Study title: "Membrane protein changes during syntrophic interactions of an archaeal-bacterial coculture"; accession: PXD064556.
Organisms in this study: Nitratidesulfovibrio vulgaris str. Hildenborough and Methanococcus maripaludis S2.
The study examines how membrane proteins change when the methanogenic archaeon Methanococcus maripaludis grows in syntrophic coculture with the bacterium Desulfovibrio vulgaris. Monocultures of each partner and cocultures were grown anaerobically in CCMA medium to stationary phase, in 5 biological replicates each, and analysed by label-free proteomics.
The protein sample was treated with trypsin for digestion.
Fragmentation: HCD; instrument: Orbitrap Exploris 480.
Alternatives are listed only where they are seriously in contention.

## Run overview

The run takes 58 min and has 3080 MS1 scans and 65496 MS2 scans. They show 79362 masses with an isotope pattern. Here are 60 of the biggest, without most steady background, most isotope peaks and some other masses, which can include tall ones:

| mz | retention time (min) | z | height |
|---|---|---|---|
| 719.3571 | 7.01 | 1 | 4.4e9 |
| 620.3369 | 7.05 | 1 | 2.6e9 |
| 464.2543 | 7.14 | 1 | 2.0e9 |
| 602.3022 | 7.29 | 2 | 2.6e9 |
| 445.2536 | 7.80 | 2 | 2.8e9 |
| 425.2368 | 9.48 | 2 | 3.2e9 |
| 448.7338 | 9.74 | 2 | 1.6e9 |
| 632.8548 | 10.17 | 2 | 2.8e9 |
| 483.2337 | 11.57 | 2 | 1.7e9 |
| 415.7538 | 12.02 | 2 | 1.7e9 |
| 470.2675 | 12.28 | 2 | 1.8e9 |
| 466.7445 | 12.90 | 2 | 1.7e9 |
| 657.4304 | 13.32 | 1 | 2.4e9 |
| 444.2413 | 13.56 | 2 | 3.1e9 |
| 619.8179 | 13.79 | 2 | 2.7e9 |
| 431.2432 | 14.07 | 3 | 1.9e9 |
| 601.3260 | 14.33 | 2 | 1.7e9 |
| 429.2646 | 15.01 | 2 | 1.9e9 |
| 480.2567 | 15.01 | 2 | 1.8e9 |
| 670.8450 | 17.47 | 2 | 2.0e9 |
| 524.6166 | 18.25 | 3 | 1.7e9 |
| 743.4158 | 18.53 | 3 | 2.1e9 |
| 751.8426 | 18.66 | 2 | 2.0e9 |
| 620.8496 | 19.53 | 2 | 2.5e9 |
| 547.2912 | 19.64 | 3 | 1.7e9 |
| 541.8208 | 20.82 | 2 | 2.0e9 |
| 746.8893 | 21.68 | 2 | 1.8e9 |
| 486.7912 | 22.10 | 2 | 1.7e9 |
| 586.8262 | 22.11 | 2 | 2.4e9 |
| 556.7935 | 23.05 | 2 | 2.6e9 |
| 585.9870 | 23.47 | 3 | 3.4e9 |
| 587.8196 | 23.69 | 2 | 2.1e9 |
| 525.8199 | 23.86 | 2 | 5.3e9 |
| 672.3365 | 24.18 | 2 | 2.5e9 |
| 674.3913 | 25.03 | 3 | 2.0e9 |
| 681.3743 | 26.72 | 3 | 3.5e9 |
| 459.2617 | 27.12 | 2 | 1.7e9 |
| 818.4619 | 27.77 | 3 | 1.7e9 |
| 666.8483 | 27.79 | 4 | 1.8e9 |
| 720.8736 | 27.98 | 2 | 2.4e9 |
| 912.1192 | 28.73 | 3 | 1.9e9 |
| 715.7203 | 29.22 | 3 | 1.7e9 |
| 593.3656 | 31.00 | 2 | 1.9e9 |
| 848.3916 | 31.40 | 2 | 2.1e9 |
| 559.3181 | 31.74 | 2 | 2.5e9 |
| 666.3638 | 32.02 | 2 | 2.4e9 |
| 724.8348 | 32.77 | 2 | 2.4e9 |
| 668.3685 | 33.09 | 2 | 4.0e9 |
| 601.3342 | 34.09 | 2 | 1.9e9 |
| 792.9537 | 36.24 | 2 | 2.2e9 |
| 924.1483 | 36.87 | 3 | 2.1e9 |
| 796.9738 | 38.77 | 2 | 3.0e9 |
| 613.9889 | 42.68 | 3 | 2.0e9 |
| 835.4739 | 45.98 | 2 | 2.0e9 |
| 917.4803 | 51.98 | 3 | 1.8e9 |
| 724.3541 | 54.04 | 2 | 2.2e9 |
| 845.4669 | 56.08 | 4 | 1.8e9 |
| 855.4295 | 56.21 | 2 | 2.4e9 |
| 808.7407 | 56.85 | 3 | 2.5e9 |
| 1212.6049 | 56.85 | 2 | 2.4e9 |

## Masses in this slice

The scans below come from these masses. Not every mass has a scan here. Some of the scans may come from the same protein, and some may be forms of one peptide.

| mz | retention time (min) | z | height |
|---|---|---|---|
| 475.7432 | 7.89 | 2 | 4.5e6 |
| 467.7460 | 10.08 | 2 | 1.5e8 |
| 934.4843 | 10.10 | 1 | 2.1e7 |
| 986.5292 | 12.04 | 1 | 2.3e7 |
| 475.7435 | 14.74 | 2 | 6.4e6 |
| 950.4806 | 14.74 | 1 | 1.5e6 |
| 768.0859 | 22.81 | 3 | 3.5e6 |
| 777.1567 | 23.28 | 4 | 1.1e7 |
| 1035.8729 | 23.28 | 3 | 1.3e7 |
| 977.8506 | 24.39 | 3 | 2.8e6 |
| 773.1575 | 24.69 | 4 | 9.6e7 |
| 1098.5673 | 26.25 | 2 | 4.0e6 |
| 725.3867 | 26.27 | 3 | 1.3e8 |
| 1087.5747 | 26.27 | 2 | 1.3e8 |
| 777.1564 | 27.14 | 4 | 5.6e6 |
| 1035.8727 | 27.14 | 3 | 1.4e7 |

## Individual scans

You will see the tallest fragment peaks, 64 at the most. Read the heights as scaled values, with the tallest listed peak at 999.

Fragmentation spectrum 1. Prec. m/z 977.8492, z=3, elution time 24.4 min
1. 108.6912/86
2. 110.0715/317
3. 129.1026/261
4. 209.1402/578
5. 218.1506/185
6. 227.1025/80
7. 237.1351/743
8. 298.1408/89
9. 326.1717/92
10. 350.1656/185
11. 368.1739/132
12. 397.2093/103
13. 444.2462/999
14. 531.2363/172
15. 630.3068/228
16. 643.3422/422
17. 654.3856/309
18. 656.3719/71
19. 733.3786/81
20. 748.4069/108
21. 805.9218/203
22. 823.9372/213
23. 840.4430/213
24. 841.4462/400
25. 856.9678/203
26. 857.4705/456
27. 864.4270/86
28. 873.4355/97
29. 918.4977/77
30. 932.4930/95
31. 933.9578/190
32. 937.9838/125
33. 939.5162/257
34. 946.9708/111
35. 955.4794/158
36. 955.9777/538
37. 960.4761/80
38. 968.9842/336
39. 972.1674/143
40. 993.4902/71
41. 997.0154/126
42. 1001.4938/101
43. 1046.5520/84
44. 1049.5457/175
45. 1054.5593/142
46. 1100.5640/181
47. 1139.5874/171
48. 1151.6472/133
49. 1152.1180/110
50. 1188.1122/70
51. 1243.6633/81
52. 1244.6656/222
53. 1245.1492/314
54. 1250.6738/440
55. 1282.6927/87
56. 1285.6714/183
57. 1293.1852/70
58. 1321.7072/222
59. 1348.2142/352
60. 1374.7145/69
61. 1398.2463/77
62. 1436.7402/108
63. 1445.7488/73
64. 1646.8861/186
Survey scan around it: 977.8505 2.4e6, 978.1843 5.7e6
Ions assigned:
- 110.0715: immonium H
- 129.1026: y1-H2O
- 209.1402: a2
- 218.1506: y2
- 227.1025: int EP
- 237.1351: b2
- 298.1408: int PEA
- 326.1717: int PLD
- 350.1656: b3-H2O
- 368.1739: b3
- 397.2093: int PLDA
- 444.2462: y4
- 531.2363: b4
- 630.3068: b5
- 643.3422: b11^2
- 654.3856: y6
- 748.4069: b13^2
- 805.9218: b14^2
- 823.9372: y16^2
- 840.4430: y8
- 841.4462: b15^2
- 873.4355: b7
- 939.5162: y9
- 972.1674: precursor-NH3^3
- 997.0154: b18^2
- 1001.4938: b8
- 1046.5520: b19^2
- 1054.5593: y10
- 1100.5640: b9
- 1139.5874: b21^2
- 1188.1122: b22^2
- 1244.6656: b23^2
- 1250.6738: y12
- 1282.6927: y24^2
- 1285.6714: b11
- 1293.1852: b24^2
- 1321.7072: y13
- 1348.2142: y25^2
- 1436.7402: y14
- 1646.8861: y16
Call: HVMYVKDQVGKPLDAPVDVGEPIPEAK (prob. 99%)
Source protein: Methyl-coenzyme M reductase subunit gamma (mcrG, Q6LWZ6)

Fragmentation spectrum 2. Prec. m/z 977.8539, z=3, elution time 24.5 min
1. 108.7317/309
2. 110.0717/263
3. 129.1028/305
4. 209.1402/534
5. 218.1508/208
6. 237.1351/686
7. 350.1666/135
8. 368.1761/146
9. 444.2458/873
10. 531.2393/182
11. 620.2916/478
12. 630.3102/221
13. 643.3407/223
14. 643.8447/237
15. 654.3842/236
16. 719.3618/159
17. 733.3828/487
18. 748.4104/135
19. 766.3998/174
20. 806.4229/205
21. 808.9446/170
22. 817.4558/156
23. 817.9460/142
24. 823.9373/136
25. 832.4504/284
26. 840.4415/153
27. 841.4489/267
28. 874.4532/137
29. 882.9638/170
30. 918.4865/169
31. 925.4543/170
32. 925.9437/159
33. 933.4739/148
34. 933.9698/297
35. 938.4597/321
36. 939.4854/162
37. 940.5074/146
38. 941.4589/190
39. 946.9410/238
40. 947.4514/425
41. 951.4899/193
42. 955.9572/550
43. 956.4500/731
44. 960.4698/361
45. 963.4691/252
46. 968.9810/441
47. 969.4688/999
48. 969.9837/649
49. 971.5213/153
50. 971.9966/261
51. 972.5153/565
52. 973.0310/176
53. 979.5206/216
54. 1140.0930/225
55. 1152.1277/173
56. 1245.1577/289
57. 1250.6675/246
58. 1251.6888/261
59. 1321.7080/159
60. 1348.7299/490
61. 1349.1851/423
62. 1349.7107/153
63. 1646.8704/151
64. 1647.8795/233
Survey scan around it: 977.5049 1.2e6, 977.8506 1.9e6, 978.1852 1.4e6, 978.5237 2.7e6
Same precursor as scan 1 and at about the same time. Shared peaks include that scan's y2, y4, y6, y8, y12, y13, y16 and y16^2.
Ions assigned:
- 110.0717: immonium H
- 129.1028: y1-H2O
- 209.1402: a2
- 218.1508: y2
- 237.1351: b2
- 350.1666: b3-H2O
- 368.1761: b3
- 444.2458: y4
- 531.2393: b4
- 630.3102: b5
- 643.3407: b11^2
- 643.8447: b11^2+i
- 654.3842: y6
- 748.4104: b13^2
- 766.3998: y7-NH3
- 823.9373: y16^2
- 840.4415: y8
- 841.4489: b15^2
- 1250.6675: y12
- 1321.7080: y13
- 1349.1851: b25-NH3^2
- 1646.8704: y16
- 1647.8795: y16+i
Call: HVMYVKDQVGKPLDAPVDVGEPIPEAK (prob. 99%)
Source protein: Methyl-coenzyme M reductase subunit gamma (mcrG, Q6LWZ6)

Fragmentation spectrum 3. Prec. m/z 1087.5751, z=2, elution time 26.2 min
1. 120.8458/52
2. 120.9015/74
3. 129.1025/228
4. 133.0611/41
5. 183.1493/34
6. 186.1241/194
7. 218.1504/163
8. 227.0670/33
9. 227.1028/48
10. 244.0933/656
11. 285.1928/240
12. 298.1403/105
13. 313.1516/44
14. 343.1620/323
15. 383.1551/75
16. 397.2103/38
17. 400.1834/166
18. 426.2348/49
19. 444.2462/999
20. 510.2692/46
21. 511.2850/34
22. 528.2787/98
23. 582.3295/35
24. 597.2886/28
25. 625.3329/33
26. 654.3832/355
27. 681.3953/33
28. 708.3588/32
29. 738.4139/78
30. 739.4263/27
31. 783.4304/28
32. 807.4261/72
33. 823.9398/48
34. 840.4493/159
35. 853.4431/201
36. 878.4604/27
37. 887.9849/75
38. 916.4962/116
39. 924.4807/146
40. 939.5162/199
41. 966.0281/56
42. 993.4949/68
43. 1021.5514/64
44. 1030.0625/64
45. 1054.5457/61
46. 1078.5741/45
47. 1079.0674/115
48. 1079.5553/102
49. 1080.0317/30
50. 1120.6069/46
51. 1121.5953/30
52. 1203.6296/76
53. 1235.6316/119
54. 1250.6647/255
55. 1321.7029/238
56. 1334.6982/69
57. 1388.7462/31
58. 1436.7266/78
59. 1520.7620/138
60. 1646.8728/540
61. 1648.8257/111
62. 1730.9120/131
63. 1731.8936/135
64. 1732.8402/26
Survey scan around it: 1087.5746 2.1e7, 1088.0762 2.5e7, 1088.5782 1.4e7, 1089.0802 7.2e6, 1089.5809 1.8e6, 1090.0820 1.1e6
Relative to scan 1, the neutral mass is about 757.39 Da lighter. Shared peaks include scan 1's y8, y9, y10, y12, y13, y14, y16 and y16^2. Moved by the same mass: that scan's b11 to 528.2787 (b5 here).
Ions assigned:
- 129.1025: y1-H2O
- 186.1241: int GK
- 218.1504: y2
- 227.0670: b2-NH3
- 227.1028: int EP
- 244.0933: b2
- 285.1928: int VGK
- 298.1403: int PEA
- 343.1620: b3
- 383.1551: b4-NH3
- 397.2103: int PLDA
- 400.1834: b4
- 426.2348: y4-H2O
- 444.2462: y4
- 510.2692: b5-H2O
- 528.2787: b5
- 597.2886: int PVDVGE
- 625.3329: b6
- 654.3832: y6
- 738.4139: b7
- 783.4304: y7
- 823.9398: y16^2
- 840.4493: y8
- 853.4431: b8
- 887.9849: y17^2
- 916.4962: y18^2
- 924.4807: b9
- 939.5162: y9
- 966.0281: y19^2
- 1030.0625: y20^2
- 1054.5457: y10
- 1078.5741: precursor-H2O^2
- 1079.0674: precursor-NH3^2
- 1120.6069: b11
- 1235.6316: b12
- 1250.6647: y12
- 1321.7029: y13
- 1334.6982: b13
- 1436.7266: y14
- 1520.7620: b15
- 1646.8728: y16
- 1730.9120: b17
Call: DQVGKPLDAPVDVGEPIPEAK (prob. 99%)
Source protein: Methyl-coenzyme M reductase subunit gamma (mcrG, Q6LWZ6)

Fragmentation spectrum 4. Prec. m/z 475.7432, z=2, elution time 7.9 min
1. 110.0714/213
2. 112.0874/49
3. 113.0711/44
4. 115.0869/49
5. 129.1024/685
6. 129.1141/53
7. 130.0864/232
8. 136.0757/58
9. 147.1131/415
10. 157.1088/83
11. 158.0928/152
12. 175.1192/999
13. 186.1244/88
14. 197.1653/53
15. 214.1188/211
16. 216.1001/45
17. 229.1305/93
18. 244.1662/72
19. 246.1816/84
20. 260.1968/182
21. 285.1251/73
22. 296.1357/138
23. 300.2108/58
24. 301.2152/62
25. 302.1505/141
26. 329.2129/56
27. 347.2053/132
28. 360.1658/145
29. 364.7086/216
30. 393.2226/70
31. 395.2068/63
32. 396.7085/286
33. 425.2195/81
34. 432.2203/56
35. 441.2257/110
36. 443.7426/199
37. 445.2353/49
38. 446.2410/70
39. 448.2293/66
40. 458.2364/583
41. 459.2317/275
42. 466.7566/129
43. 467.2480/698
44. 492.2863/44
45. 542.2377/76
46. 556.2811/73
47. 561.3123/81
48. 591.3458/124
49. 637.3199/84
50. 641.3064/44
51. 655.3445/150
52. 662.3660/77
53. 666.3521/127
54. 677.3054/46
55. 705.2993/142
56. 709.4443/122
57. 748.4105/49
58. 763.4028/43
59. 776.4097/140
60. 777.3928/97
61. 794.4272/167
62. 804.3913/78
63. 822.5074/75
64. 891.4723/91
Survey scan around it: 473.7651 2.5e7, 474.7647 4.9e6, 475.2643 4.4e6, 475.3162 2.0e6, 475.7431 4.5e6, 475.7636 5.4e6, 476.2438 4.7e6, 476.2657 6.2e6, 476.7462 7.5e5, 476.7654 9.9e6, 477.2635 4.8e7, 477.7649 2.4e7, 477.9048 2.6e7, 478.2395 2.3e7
Ions assigned:
- 110.0714: immonium H
- 129.1024: y1-H2O
- 130.0864: y1-NH3
- 136.0757: immonium Y
- 147.1131: y1
- 246.1816: y2
- 296.1357: b3
- 364.7086: y6-CH4SO^2
- 393.2226: y7-CH4SO^2
- 395.2068: b4
- 396.7085: y6^2
- 425.2195: y7^2
- 443.7426: precursor-CH4SO^2
- 492.2863: y4-CH4SO
- 542.2377: b5
- 556.2811: y4
- 641.3064: b6-CH4SO
- 655.3445: y5
- 677.3054: a6
- 705.2993: b6
Call: TGHVM[+15.9949]YVK (prob. 99%)
Source protein: Methyl-coenzyme M reductase subunit gamma (mcrG, Q6LWZ6)

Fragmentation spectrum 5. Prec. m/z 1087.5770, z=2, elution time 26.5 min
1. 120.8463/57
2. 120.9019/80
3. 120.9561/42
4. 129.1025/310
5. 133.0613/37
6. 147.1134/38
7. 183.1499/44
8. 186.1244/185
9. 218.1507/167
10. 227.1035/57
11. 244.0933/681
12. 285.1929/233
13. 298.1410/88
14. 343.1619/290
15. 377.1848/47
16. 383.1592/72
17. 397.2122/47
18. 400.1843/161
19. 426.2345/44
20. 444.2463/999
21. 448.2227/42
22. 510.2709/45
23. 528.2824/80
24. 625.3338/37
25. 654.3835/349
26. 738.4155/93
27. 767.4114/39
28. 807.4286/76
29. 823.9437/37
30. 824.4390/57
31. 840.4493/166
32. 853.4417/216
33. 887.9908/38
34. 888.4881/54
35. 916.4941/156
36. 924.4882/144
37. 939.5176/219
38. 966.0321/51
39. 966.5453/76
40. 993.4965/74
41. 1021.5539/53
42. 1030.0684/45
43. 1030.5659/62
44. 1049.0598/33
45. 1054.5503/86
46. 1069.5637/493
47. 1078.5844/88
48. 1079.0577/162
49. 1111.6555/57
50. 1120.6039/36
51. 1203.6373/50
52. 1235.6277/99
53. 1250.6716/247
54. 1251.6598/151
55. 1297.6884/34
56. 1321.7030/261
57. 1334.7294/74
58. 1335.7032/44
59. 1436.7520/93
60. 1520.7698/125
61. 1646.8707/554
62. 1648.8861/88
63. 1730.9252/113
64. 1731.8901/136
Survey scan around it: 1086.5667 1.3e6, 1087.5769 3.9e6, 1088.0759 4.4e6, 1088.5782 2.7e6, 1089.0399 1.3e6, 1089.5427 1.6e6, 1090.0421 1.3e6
The same precursor as scan 3 and at about the same time. Shared peaks include scan 3's y13, y14, y16, y16^2, y17^2, y18^2, y19^2 and y20^2.
Ions assigned:
- 129.1025: y1-H2O
- 147.1134: y1
- 186.1244: int GK
- 218.1507: y2
- 227.1035: int EP
- 244.0933: b2
- 285.1929: int VGK
- 298.1410: int PEA
- 343.1619: b3
- 383.1592: b4-NH3
- 397.2122: int PLDA
- 400.1843: b4
- 426.2345: y4-H2O
- 444.2463: y4
- 510.2709: b5-H2O
- 528.2824: b5
- 625.3338: b6
- 654.3835: y6
- 738.4155: b7
- 823.9437: y16^2
- 824.4390: y16^2+i
- 840.4493: y8
- 853.4417: b8
- 887.9908: y17^2
- 888.4881: y17^2+i
- 916.4941: y18^2
- 924.4882: b9
- 939.5176: y9
- 966.0321: y19^2
- 1021.5539: y20-NH3^2
- 1030.0684: y20^2
- 1030.5659: y20^2+i
- 1054.5503: y10
- 1078.5844: precursor-H2O^2
- 1079.0577: precursor-NH3^2
- 1120.6039: b11
- 1235.6277: b12
- 1250.6716: y12
- 1321.7030: y13
- 1436.7520: y14
- 1520.7698: b15
- 1646.8707: y16
- 1730.9252: b17
Call: DQVGKPLDAPVDVGEPIPEAK (prob. 99%)
Source protein: Methyl-coenzyme M reductase subunit gamma (mcrG, Q6LWZ6)

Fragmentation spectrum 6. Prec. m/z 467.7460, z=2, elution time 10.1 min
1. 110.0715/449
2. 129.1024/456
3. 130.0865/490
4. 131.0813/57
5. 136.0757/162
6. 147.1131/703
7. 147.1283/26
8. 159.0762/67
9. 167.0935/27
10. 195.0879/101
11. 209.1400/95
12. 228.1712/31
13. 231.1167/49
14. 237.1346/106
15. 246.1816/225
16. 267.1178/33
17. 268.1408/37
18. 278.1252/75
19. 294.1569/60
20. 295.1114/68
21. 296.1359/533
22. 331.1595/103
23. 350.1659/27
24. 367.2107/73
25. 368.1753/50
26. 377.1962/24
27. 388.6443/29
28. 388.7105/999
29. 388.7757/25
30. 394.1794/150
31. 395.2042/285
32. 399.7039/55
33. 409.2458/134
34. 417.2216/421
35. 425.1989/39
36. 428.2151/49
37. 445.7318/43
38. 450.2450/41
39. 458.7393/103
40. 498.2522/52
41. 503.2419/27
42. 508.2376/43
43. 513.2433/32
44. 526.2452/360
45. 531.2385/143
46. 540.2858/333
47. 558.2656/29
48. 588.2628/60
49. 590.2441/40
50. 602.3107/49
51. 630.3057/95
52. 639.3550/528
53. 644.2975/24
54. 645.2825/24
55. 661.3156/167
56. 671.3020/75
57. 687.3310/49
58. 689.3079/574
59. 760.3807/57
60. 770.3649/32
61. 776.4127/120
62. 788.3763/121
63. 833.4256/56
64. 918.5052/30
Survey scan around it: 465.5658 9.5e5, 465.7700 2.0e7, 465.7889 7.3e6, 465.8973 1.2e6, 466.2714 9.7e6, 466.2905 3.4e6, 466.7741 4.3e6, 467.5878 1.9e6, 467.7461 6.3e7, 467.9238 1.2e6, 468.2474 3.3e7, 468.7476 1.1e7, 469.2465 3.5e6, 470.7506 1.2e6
Compared with scan 4, the neutral mass is about 15.99 Da lighter. Shared peaks include scan 4's b3, b4, y1 and y2. Moved by the same mass, divided by the ion's charge: scan 4's b5 to 526.2452, b6 to 689.3079, y4 to 540.2858, y5 to 639.3550, y6^2 to 388.7105.
Ions assigned:
- 110.0715: immonium H
- 129.1024: y1-H2O
- 130.0865: y1-NH3
- 131.0813: a2
- 136.0757: immonium Y
- 147.1131: y1
- 159.0762: b2
- 167.0935: int GH-CO
- 195.0879: int GH
- 209.1400: int HV-CO
- 228.1712: y2-H2O
- 231.1167: int VM
- 237.1346: int HV
- 246.1816: y2
- 267.1178: int MY-CO
- 268.1408: a3
- 278.1252: b3-H2O
- 294.1569: int GHV
- 295.1114: int MY
- 296.1359: b3
- 367.2107: a4
- 368.1753: int HVM
- 377.1962: b4-H2O
- 388.7105: y6^2
- 394.1794: int VMY
- 395.2042: b4
- 409.2458: y3
- 417.2216: y7^2
- 425.1989: int GHVM
- 458.7393: precursor-H2O^2
- 498.2522: a5
- 508.2376: b5-H2O
- 526.2452: b5
- 531.2385: int HVMY
- 540.2858: y4
- 639.3550: y5
- 661.3156: a6
- 671.3020: b6-H2O
- 689.3079: b6
- 760.3807: a7
- 770.3649: b7-H2O
- 776.4127: y6
- 788.3763: b7
Call: TGHVMYVK (prob. 99%)
Source protein: Methyl-coenzyme M reductase subunit gamma (mcrG, Q6LWZ6)

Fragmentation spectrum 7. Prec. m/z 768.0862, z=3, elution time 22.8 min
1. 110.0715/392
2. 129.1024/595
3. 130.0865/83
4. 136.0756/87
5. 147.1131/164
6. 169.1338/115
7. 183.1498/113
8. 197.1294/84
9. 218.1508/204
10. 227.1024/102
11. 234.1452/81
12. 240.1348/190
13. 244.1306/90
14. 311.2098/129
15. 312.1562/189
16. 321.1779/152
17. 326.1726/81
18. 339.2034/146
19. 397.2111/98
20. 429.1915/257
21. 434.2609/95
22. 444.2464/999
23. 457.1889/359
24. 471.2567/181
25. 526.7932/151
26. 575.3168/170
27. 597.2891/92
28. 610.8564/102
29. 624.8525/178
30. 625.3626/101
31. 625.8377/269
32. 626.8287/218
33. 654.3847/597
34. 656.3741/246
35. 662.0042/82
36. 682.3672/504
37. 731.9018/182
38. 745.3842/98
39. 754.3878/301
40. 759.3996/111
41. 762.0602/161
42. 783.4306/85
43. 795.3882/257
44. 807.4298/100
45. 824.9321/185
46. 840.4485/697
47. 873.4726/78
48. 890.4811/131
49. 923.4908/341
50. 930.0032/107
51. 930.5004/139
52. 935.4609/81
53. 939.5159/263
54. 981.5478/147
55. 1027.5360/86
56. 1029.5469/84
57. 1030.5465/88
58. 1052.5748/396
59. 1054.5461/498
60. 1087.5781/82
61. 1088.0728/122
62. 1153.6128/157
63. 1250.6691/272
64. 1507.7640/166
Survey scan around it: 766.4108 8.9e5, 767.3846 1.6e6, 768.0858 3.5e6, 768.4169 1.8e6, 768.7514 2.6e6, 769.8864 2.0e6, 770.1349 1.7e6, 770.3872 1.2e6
Relative to scan 5, the neutral mass is about 128.10 Da heavier. The peaks in common include scan 5's y1, y2, y4, y6, y8, y9, y10 and y12. Shifted by that mass: scan 5's b3 to 471.2567 (b4 here), b5 to 656.3741 (b6 here), b8 to 981.5478 (b9 here), b9 to 1052.5748 (b10 here).
Ions assigned:
- 129.1024: y1-H2O
- 130.0865: y1-NH3
- 147.1131: y1
- 169.1338: int PV-CO
- 197.1294: int PV
- 218.1508: y2
- 227.1024: b2-NH3
- 244.1306: b2
- 312.1562: int PVD
- 326.1726: int PLD
- 397.2111: int PLDA
- 444.2464: y4
- 471.2567: b4
- 526.7932: b10^2
- 575.3168: b11^2
- 597.2891: int PVDVGE
- 624.8525: b12^2
- 625.8377: y12^2
- 654.3847: y6
- 656.3741: b6
- 682.3672: b13^2
- 731.9018: b14^2
- 783.4306: y7
- 824.9321: b16^2
- 840.4485: y8
- 930.0032: b18^2
- 930.5004: b18^2+i
- 939.5159: y9
- 981.5478: b9
- 1052.5748: b10
- 1054.5461: y10
- 1087.5781: y21^2
- 1088.0728: y21^2+i
- 1153.6128: y11
- 1250.6691: y12
Call: KDQVGKPLDAPVDVGEPIPEAK (prob. 99%)
Source protein: Methyl-coenzyme M reductase subunit gamma (mcrG, Q6LWZ6)

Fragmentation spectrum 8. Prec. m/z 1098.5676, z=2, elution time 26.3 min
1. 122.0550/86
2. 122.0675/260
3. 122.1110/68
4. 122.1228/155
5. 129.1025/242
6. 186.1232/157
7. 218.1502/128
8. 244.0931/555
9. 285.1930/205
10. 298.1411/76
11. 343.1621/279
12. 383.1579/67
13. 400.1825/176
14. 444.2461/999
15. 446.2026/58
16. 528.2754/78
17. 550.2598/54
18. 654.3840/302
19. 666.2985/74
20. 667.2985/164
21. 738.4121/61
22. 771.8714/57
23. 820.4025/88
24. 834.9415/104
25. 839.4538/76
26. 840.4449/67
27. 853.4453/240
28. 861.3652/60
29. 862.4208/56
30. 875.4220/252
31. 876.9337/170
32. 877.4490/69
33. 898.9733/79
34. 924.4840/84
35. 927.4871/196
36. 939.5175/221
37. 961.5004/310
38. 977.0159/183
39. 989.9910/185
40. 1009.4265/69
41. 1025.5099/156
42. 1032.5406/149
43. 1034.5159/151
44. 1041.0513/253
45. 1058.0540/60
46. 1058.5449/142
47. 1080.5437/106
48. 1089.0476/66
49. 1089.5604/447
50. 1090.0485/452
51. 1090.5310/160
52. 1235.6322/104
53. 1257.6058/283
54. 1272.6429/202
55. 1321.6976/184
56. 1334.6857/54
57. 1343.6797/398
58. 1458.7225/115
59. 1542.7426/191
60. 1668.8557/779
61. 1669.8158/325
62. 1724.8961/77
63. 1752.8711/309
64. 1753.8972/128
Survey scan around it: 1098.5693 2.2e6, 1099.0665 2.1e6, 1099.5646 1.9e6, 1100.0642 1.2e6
Relative to scan 5, the neutral mass is about 21.98 Da heavier. The peaks in common include that scan's b5, b7, b8, b9, b12, y2, y4 and y6. Moved by the same mass: scan 5's b15 to 1542.7426, b17 to 1752.8711, y8 to 862.4208, y9 to 961.5004, y12 to 1272.6429.
Ions assigned:
- 129.1025: y1-H2O
- 186.1232: int GK
- 218.1502: y2
- 244.0931: b2
- 285.1930: int VGK
- 298.1411: int PEA
- 343.1621: b3
- 383.1579: b4-NH3
- 400.1825: b4
- 444.2461: y4
- 528.2754: b5
- 654.3840: y6
- 738.4121: b7
- 771.8714: b15^2
- 820.4025: b16^2
- 834.9415: y16^2
- 853.4453: b8
- 862.4208: y8
- 876.9337: b17^2
- 898.9733: y17^2
- 924.4840: b9
- 927.4871: y18^2
- 961.5004: y9
- 977.0159: y19^2
- 989.9910: b19^2
- 1025.5099: b20^2
- 1032.5406: y20-NH3^2
- 1041.0513: y20^2
- 1089.5604: precursor-H2O^2
- 1090.0485: precursor-NH3^2
- 1235.6322: b12
- 1272.6429: y12
- 1334.6857: b13
- 1343.6797: y13
- 1458.7225: y14
- 1542.7426: b15
- 1668.8557: y16
- 1724.8961: a17
- 1752.8711: b17
Call: DQVGKPLDAPVDVGEPIPEAK plus a sodium ion in place of a proton (+21.982 Da), site not determined (prob. 90%)
Source protein: Methyl-coenzyme M reductase subunit gamma (mcrG, Q6LWZ6)

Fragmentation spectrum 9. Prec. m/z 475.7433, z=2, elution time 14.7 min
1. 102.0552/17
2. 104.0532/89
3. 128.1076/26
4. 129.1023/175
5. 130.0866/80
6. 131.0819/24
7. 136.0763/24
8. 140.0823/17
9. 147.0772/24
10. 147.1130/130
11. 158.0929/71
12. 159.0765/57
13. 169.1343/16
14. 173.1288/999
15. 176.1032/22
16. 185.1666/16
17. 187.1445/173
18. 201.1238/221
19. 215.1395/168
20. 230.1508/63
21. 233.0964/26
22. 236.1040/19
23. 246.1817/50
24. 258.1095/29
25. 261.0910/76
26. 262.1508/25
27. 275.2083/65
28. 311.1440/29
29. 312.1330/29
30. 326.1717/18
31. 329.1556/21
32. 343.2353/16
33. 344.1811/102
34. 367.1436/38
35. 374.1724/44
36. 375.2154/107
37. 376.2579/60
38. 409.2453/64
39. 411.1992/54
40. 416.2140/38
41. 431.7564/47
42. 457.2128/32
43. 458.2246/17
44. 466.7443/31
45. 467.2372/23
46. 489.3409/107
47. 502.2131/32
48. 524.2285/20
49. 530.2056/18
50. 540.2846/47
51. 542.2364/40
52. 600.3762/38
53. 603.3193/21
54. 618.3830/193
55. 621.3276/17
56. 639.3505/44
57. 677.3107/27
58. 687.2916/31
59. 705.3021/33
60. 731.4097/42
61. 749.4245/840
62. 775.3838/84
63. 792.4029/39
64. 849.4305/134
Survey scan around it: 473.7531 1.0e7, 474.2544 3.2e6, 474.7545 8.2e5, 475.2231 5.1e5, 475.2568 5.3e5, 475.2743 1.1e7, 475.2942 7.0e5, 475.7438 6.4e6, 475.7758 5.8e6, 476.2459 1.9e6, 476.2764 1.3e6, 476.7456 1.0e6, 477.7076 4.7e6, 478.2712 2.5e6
The same precursor as scan 4, but 7 min later. A modification may sit on another residue here, which would move the fragments between the two sites. Shared peaks include scan 4's b5, b6, y1 and y2.
Ions assigned:
- 104.0532: immonium M
- 129.1023: y1-H2O
- 130.0866: y1-NH3
- 131.0819: a2
- 136.0763: immonium Y
- 147.1130: y1
- 159.0765: b2
- 246.1817: y2
- 312.1330: b3
- 409.2453: y3
- 411.1992: b4
- 524.2285: b5-H2O
- 540.2846: y4
- 542.2364: b5
- 639.3505: y5
- 677.3107: a6
- 687.2916: b6-H2O
- 705.3021: b6
- 775.3838: y6-NH3
- 792.4029: y6
- 849.4305: y7
Call: TGH[+15.9949]VMYVK (prob. 99%)
Source protein: Methyl-coenzyme M reductase subunit gamma (mcrG, Q6LWZ6)
Apparently also in the isolation window: SIMELTKK, charge 2, m/z 475.27; its peaks: b2 201.1238, y2 275.2083, y3 376.2579, y4 489.3409, y5 618.3830, y6 749.4245

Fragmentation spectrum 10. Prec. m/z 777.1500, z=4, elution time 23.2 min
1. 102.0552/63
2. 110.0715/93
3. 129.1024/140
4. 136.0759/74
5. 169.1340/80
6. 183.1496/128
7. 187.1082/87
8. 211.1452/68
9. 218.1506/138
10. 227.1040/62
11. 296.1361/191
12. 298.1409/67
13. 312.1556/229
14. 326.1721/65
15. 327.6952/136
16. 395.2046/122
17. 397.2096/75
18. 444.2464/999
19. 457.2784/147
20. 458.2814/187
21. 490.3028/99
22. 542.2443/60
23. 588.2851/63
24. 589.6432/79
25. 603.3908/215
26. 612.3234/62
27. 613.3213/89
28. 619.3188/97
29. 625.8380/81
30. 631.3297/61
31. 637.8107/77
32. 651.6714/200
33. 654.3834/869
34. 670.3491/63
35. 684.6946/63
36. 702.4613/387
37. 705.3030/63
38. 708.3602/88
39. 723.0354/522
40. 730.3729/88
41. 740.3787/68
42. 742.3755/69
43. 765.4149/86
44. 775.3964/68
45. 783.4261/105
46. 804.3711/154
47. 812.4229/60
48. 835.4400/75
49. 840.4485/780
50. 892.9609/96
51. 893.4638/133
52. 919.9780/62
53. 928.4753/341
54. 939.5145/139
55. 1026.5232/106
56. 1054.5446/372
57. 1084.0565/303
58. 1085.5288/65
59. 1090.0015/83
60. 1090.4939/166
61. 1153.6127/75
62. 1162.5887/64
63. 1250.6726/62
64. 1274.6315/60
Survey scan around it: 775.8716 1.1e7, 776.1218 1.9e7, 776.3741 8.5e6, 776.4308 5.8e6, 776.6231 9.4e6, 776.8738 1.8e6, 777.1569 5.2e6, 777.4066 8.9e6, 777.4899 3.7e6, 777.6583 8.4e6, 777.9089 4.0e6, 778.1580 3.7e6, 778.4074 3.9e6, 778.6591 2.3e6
Compared with scan 4, this peptide measures about 2155.10 Da heavier. Recurring here: that scan's b3, b4, b5 and b6.
Ions assigned:
- 102.0552: immonium E
- 110.0715: immonium H
- 129.1024: y1-H2O
- 136.0759: immonium Y
- 183.1496: int PL-CO
- 211.1452: int PL
- 218.1506: y2
- 227.1040: int EP
- 296.1361: b3
- 298.1409: int PEA
- 312.1556: int PVD
- 326.1721: int PLD
- 327.6952: y6^2
- 395.2046: b4
- 397.2096: int PLDA
- 444.2464: y4
- 542.2443: b5
- 588.2851: b10^2
- 619.3188: b17^3
- 625.8380: y12^2
- 637.8107: b11^2
- 651.6714: b18^3
- 654.3834: y6
- 684.6946: b19^3
- 705.3030: b6
- 723.0354: b20^3
- 730.3729: b13^2
- 740.3787: b7-CH4SO
- 765.4149: y7-H2O
- 783.4261: y7
- 804.3711: b7
- 835.4400: b15^2
- 840.4485: y8
- 892.9609: b16^2
- 893.4638: b16^2+i
- 928.4753: b17^2
- 939.5145: y9
- 1026.5232: b19^2
- 1054.5446: y10
- 1084.0565: b20^2
- 1153.6127: y11
- 1250.6726: y12
- 1274.6315: b11
Call: TGHVM[+15.9949]YVKDQVGKPLDAPVDVGEPIPEAK (prob. 90%)
Source protein: Methyl-coenzyme M reductase subunit gamma (mcrG, Q6LWZ6)

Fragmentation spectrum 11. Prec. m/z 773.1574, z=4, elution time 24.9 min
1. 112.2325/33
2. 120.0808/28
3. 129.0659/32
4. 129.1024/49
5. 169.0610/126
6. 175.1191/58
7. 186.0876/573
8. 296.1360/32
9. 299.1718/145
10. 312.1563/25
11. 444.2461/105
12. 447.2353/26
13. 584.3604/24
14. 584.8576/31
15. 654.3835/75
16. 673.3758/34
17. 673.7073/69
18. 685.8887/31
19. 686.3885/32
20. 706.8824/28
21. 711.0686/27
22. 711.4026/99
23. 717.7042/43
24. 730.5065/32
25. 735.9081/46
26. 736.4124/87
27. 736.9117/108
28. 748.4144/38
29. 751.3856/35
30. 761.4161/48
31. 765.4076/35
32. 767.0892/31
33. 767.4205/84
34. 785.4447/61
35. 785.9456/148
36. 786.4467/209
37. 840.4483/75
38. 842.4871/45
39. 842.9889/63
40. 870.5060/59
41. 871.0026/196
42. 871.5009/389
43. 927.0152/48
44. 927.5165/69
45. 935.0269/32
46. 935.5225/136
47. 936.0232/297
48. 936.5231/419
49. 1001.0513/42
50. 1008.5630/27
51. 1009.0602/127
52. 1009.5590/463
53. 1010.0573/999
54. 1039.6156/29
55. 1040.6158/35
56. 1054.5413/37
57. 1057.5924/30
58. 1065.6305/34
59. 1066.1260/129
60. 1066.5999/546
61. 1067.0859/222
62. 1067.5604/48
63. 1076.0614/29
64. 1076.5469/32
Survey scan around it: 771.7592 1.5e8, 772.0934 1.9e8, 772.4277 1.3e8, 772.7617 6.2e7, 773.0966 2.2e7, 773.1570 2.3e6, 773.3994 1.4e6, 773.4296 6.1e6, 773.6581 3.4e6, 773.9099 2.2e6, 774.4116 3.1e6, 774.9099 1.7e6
Relative to scan 10, this peptide measures about 15.97 Da lighter. Shared peaks include that scan's b3, y4, y6, y8 and y10. Shifted by that mass, divided by the ion's charge: that scan's b20^3 to 717.7042.
Ions assigned:
- 129.1024: y1-H2O
- 296.1360: b3
- 444.2461: y4
- 654.3835: y6
- 717.7042: b20^3
- 840.4483: y8
- 1054.5413: y10
Call: TGHVMYVKDQVGKPLDAPVDVGEPIPEAK (prob. 60%) / none of these (prob. 40%)
Source protein: Methyl-coenzyme M reductase subunit gamma (mcrG, Q6LWZ6), if the peptide is right

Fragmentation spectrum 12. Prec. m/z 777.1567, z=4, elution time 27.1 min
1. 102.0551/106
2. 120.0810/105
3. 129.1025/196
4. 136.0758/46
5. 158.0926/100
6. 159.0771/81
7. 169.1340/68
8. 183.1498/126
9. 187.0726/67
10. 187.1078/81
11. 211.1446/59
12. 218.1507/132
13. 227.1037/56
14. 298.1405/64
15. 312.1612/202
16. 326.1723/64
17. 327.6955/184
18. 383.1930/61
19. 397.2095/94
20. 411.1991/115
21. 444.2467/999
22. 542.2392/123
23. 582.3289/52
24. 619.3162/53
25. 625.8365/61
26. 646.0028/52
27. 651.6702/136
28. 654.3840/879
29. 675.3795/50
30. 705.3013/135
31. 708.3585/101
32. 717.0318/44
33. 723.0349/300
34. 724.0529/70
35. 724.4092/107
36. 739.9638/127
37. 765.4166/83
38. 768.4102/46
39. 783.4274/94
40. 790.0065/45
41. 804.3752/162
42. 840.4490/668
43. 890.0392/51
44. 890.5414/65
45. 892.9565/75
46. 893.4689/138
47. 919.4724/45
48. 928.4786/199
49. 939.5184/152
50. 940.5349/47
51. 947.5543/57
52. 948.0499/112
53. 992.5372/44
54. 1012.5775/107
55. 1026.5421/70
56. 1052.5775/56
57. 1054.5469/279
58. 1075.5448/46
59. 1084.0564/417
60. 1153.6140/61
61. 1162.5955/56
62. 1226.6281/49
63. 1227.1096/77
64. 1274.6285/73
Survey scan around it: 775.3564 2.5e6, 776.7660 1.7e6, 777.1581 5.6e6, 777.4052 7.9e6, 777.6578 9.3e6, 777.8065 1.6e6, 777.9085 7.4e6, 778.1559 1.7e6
Same precursor as scan 10, but 4 min later. Shared peaks include that scan's y6, y6^2, y7, y8, y9, y10, y11 and y12^2.
Ions assigned:
- 102.0551: immonium E
- 129.1025: y1-H2O
- 136.0758: immonium Y
- 159.0771: b2
- 183.1498: int PL-CO
- 187.0726: int DA
- 211.1446: int PL
- 218.1507: y2
- 227.1037: int EP
- 298.1405: int PEA
- 326.1723: int PLD
- 327.6955: y6^2
- 383.1930: int DAPV
- 397.2095: int PLDA
- 444.2467: y4
- 542.2392: b5
- 619.3162: b17^3
- 625.8365: y12^2
- 651.6702: b18^3
- 654.3840: y6
- 705.3013: b6
- 723.0349: b20^3
- 765.4166: y7-H2O
- 783.4274: y7
- 804.3752: b7
- 840.4490: y8
- 892.9565: b16^2
- 919.4724: b17-H2O^2
- 928.4786: b17^2
- 939.5184: y9
- 1026.5421: b19^2
- 1054.5469: y10
- 1075.5448: b20-NH3^2
- 1084.0564: b20^2
- 1153.6140: y11
- 1226.6281: b23^2
- 1274.6285: b11
Call: TGHVM[+15.9949]YVKDQVGKPLDAPVDVGEPIPEAK (prob. 98%)
Source protein: Methyl-coenzyme M reductase subunit gamma (mcrG, Q6LWZ6)

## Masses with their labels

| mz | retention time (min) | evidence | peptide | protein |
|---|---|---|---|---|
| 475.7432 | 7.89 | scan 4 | TGHVM[+15.9949]YVK | mcrG |
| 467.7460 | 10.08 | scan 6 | TGHVMYVK | mcrG |
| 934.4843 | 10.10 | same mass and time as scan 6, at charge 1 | TGHVMYVK | mcrG |
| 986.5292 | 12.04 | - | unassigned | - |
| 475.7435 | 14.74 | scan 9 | TGH[+15.9949]VMYVK | mcrG |
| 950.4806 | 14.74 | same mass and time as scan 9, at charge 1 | TGH[+15.9949]VMYVK | mcrG |
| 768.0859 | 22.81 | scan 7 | KDQVGKPLDAPVDVGEPIPEAK | mcrG |
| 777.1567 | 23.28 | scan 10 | TGHVM[+15.9949]YVKDQVGKPLDAPVDVGEPIPEAK | mcrG |
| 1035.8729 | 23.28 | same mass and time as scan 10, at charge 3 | TGHVM[+15.9949]YVKDQVGKPLDAPVDVGEPIPEAK | mcrG |
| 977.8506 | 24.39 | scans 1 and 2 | HVMYVKDQVGKPLDAPVDVGEPIPEAK | mcrG |
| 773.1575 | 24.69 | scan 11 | TGHVMYVKDQVGKPLDAPVDVGEPIPEAK (uncertain) | mcrG, if the peptide is right |
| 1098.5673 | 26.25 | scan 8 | DQVGKPLDAPVDVGEPIPEAK + a sodium ion in place of a proton (+21.982 Da) (site open) | mcrG |
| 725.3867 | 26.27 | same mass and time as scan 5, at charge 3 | DQVGKPLDAPVDVGEPIPEAK | mcrG |
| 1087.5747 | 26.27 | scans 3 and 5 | DQVGKPLDAPVDVGEPIPEAK | mcrG |
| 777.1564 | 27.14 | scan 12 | TGHVM[+15.9949]YVKDQVGKPLDAPVDVGEPIPEAK | mcrG |
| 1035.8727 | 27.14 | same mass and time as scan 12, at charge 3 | TGHVM[+15.9949]YVKDQVGKPLDAPVDVGEPIPEAK | mcrG |

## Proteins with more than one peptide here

- Scans 1, 2, 3, 4, 5, 6, 7, 8, 9, 10 and 12: 5 peptides of Methyl-coenzyme M reductase subunit gamma (mcrG, Q6LWZ6). These scans cover residues 185-213 of its 260 residues. Scan 11 may belong here too.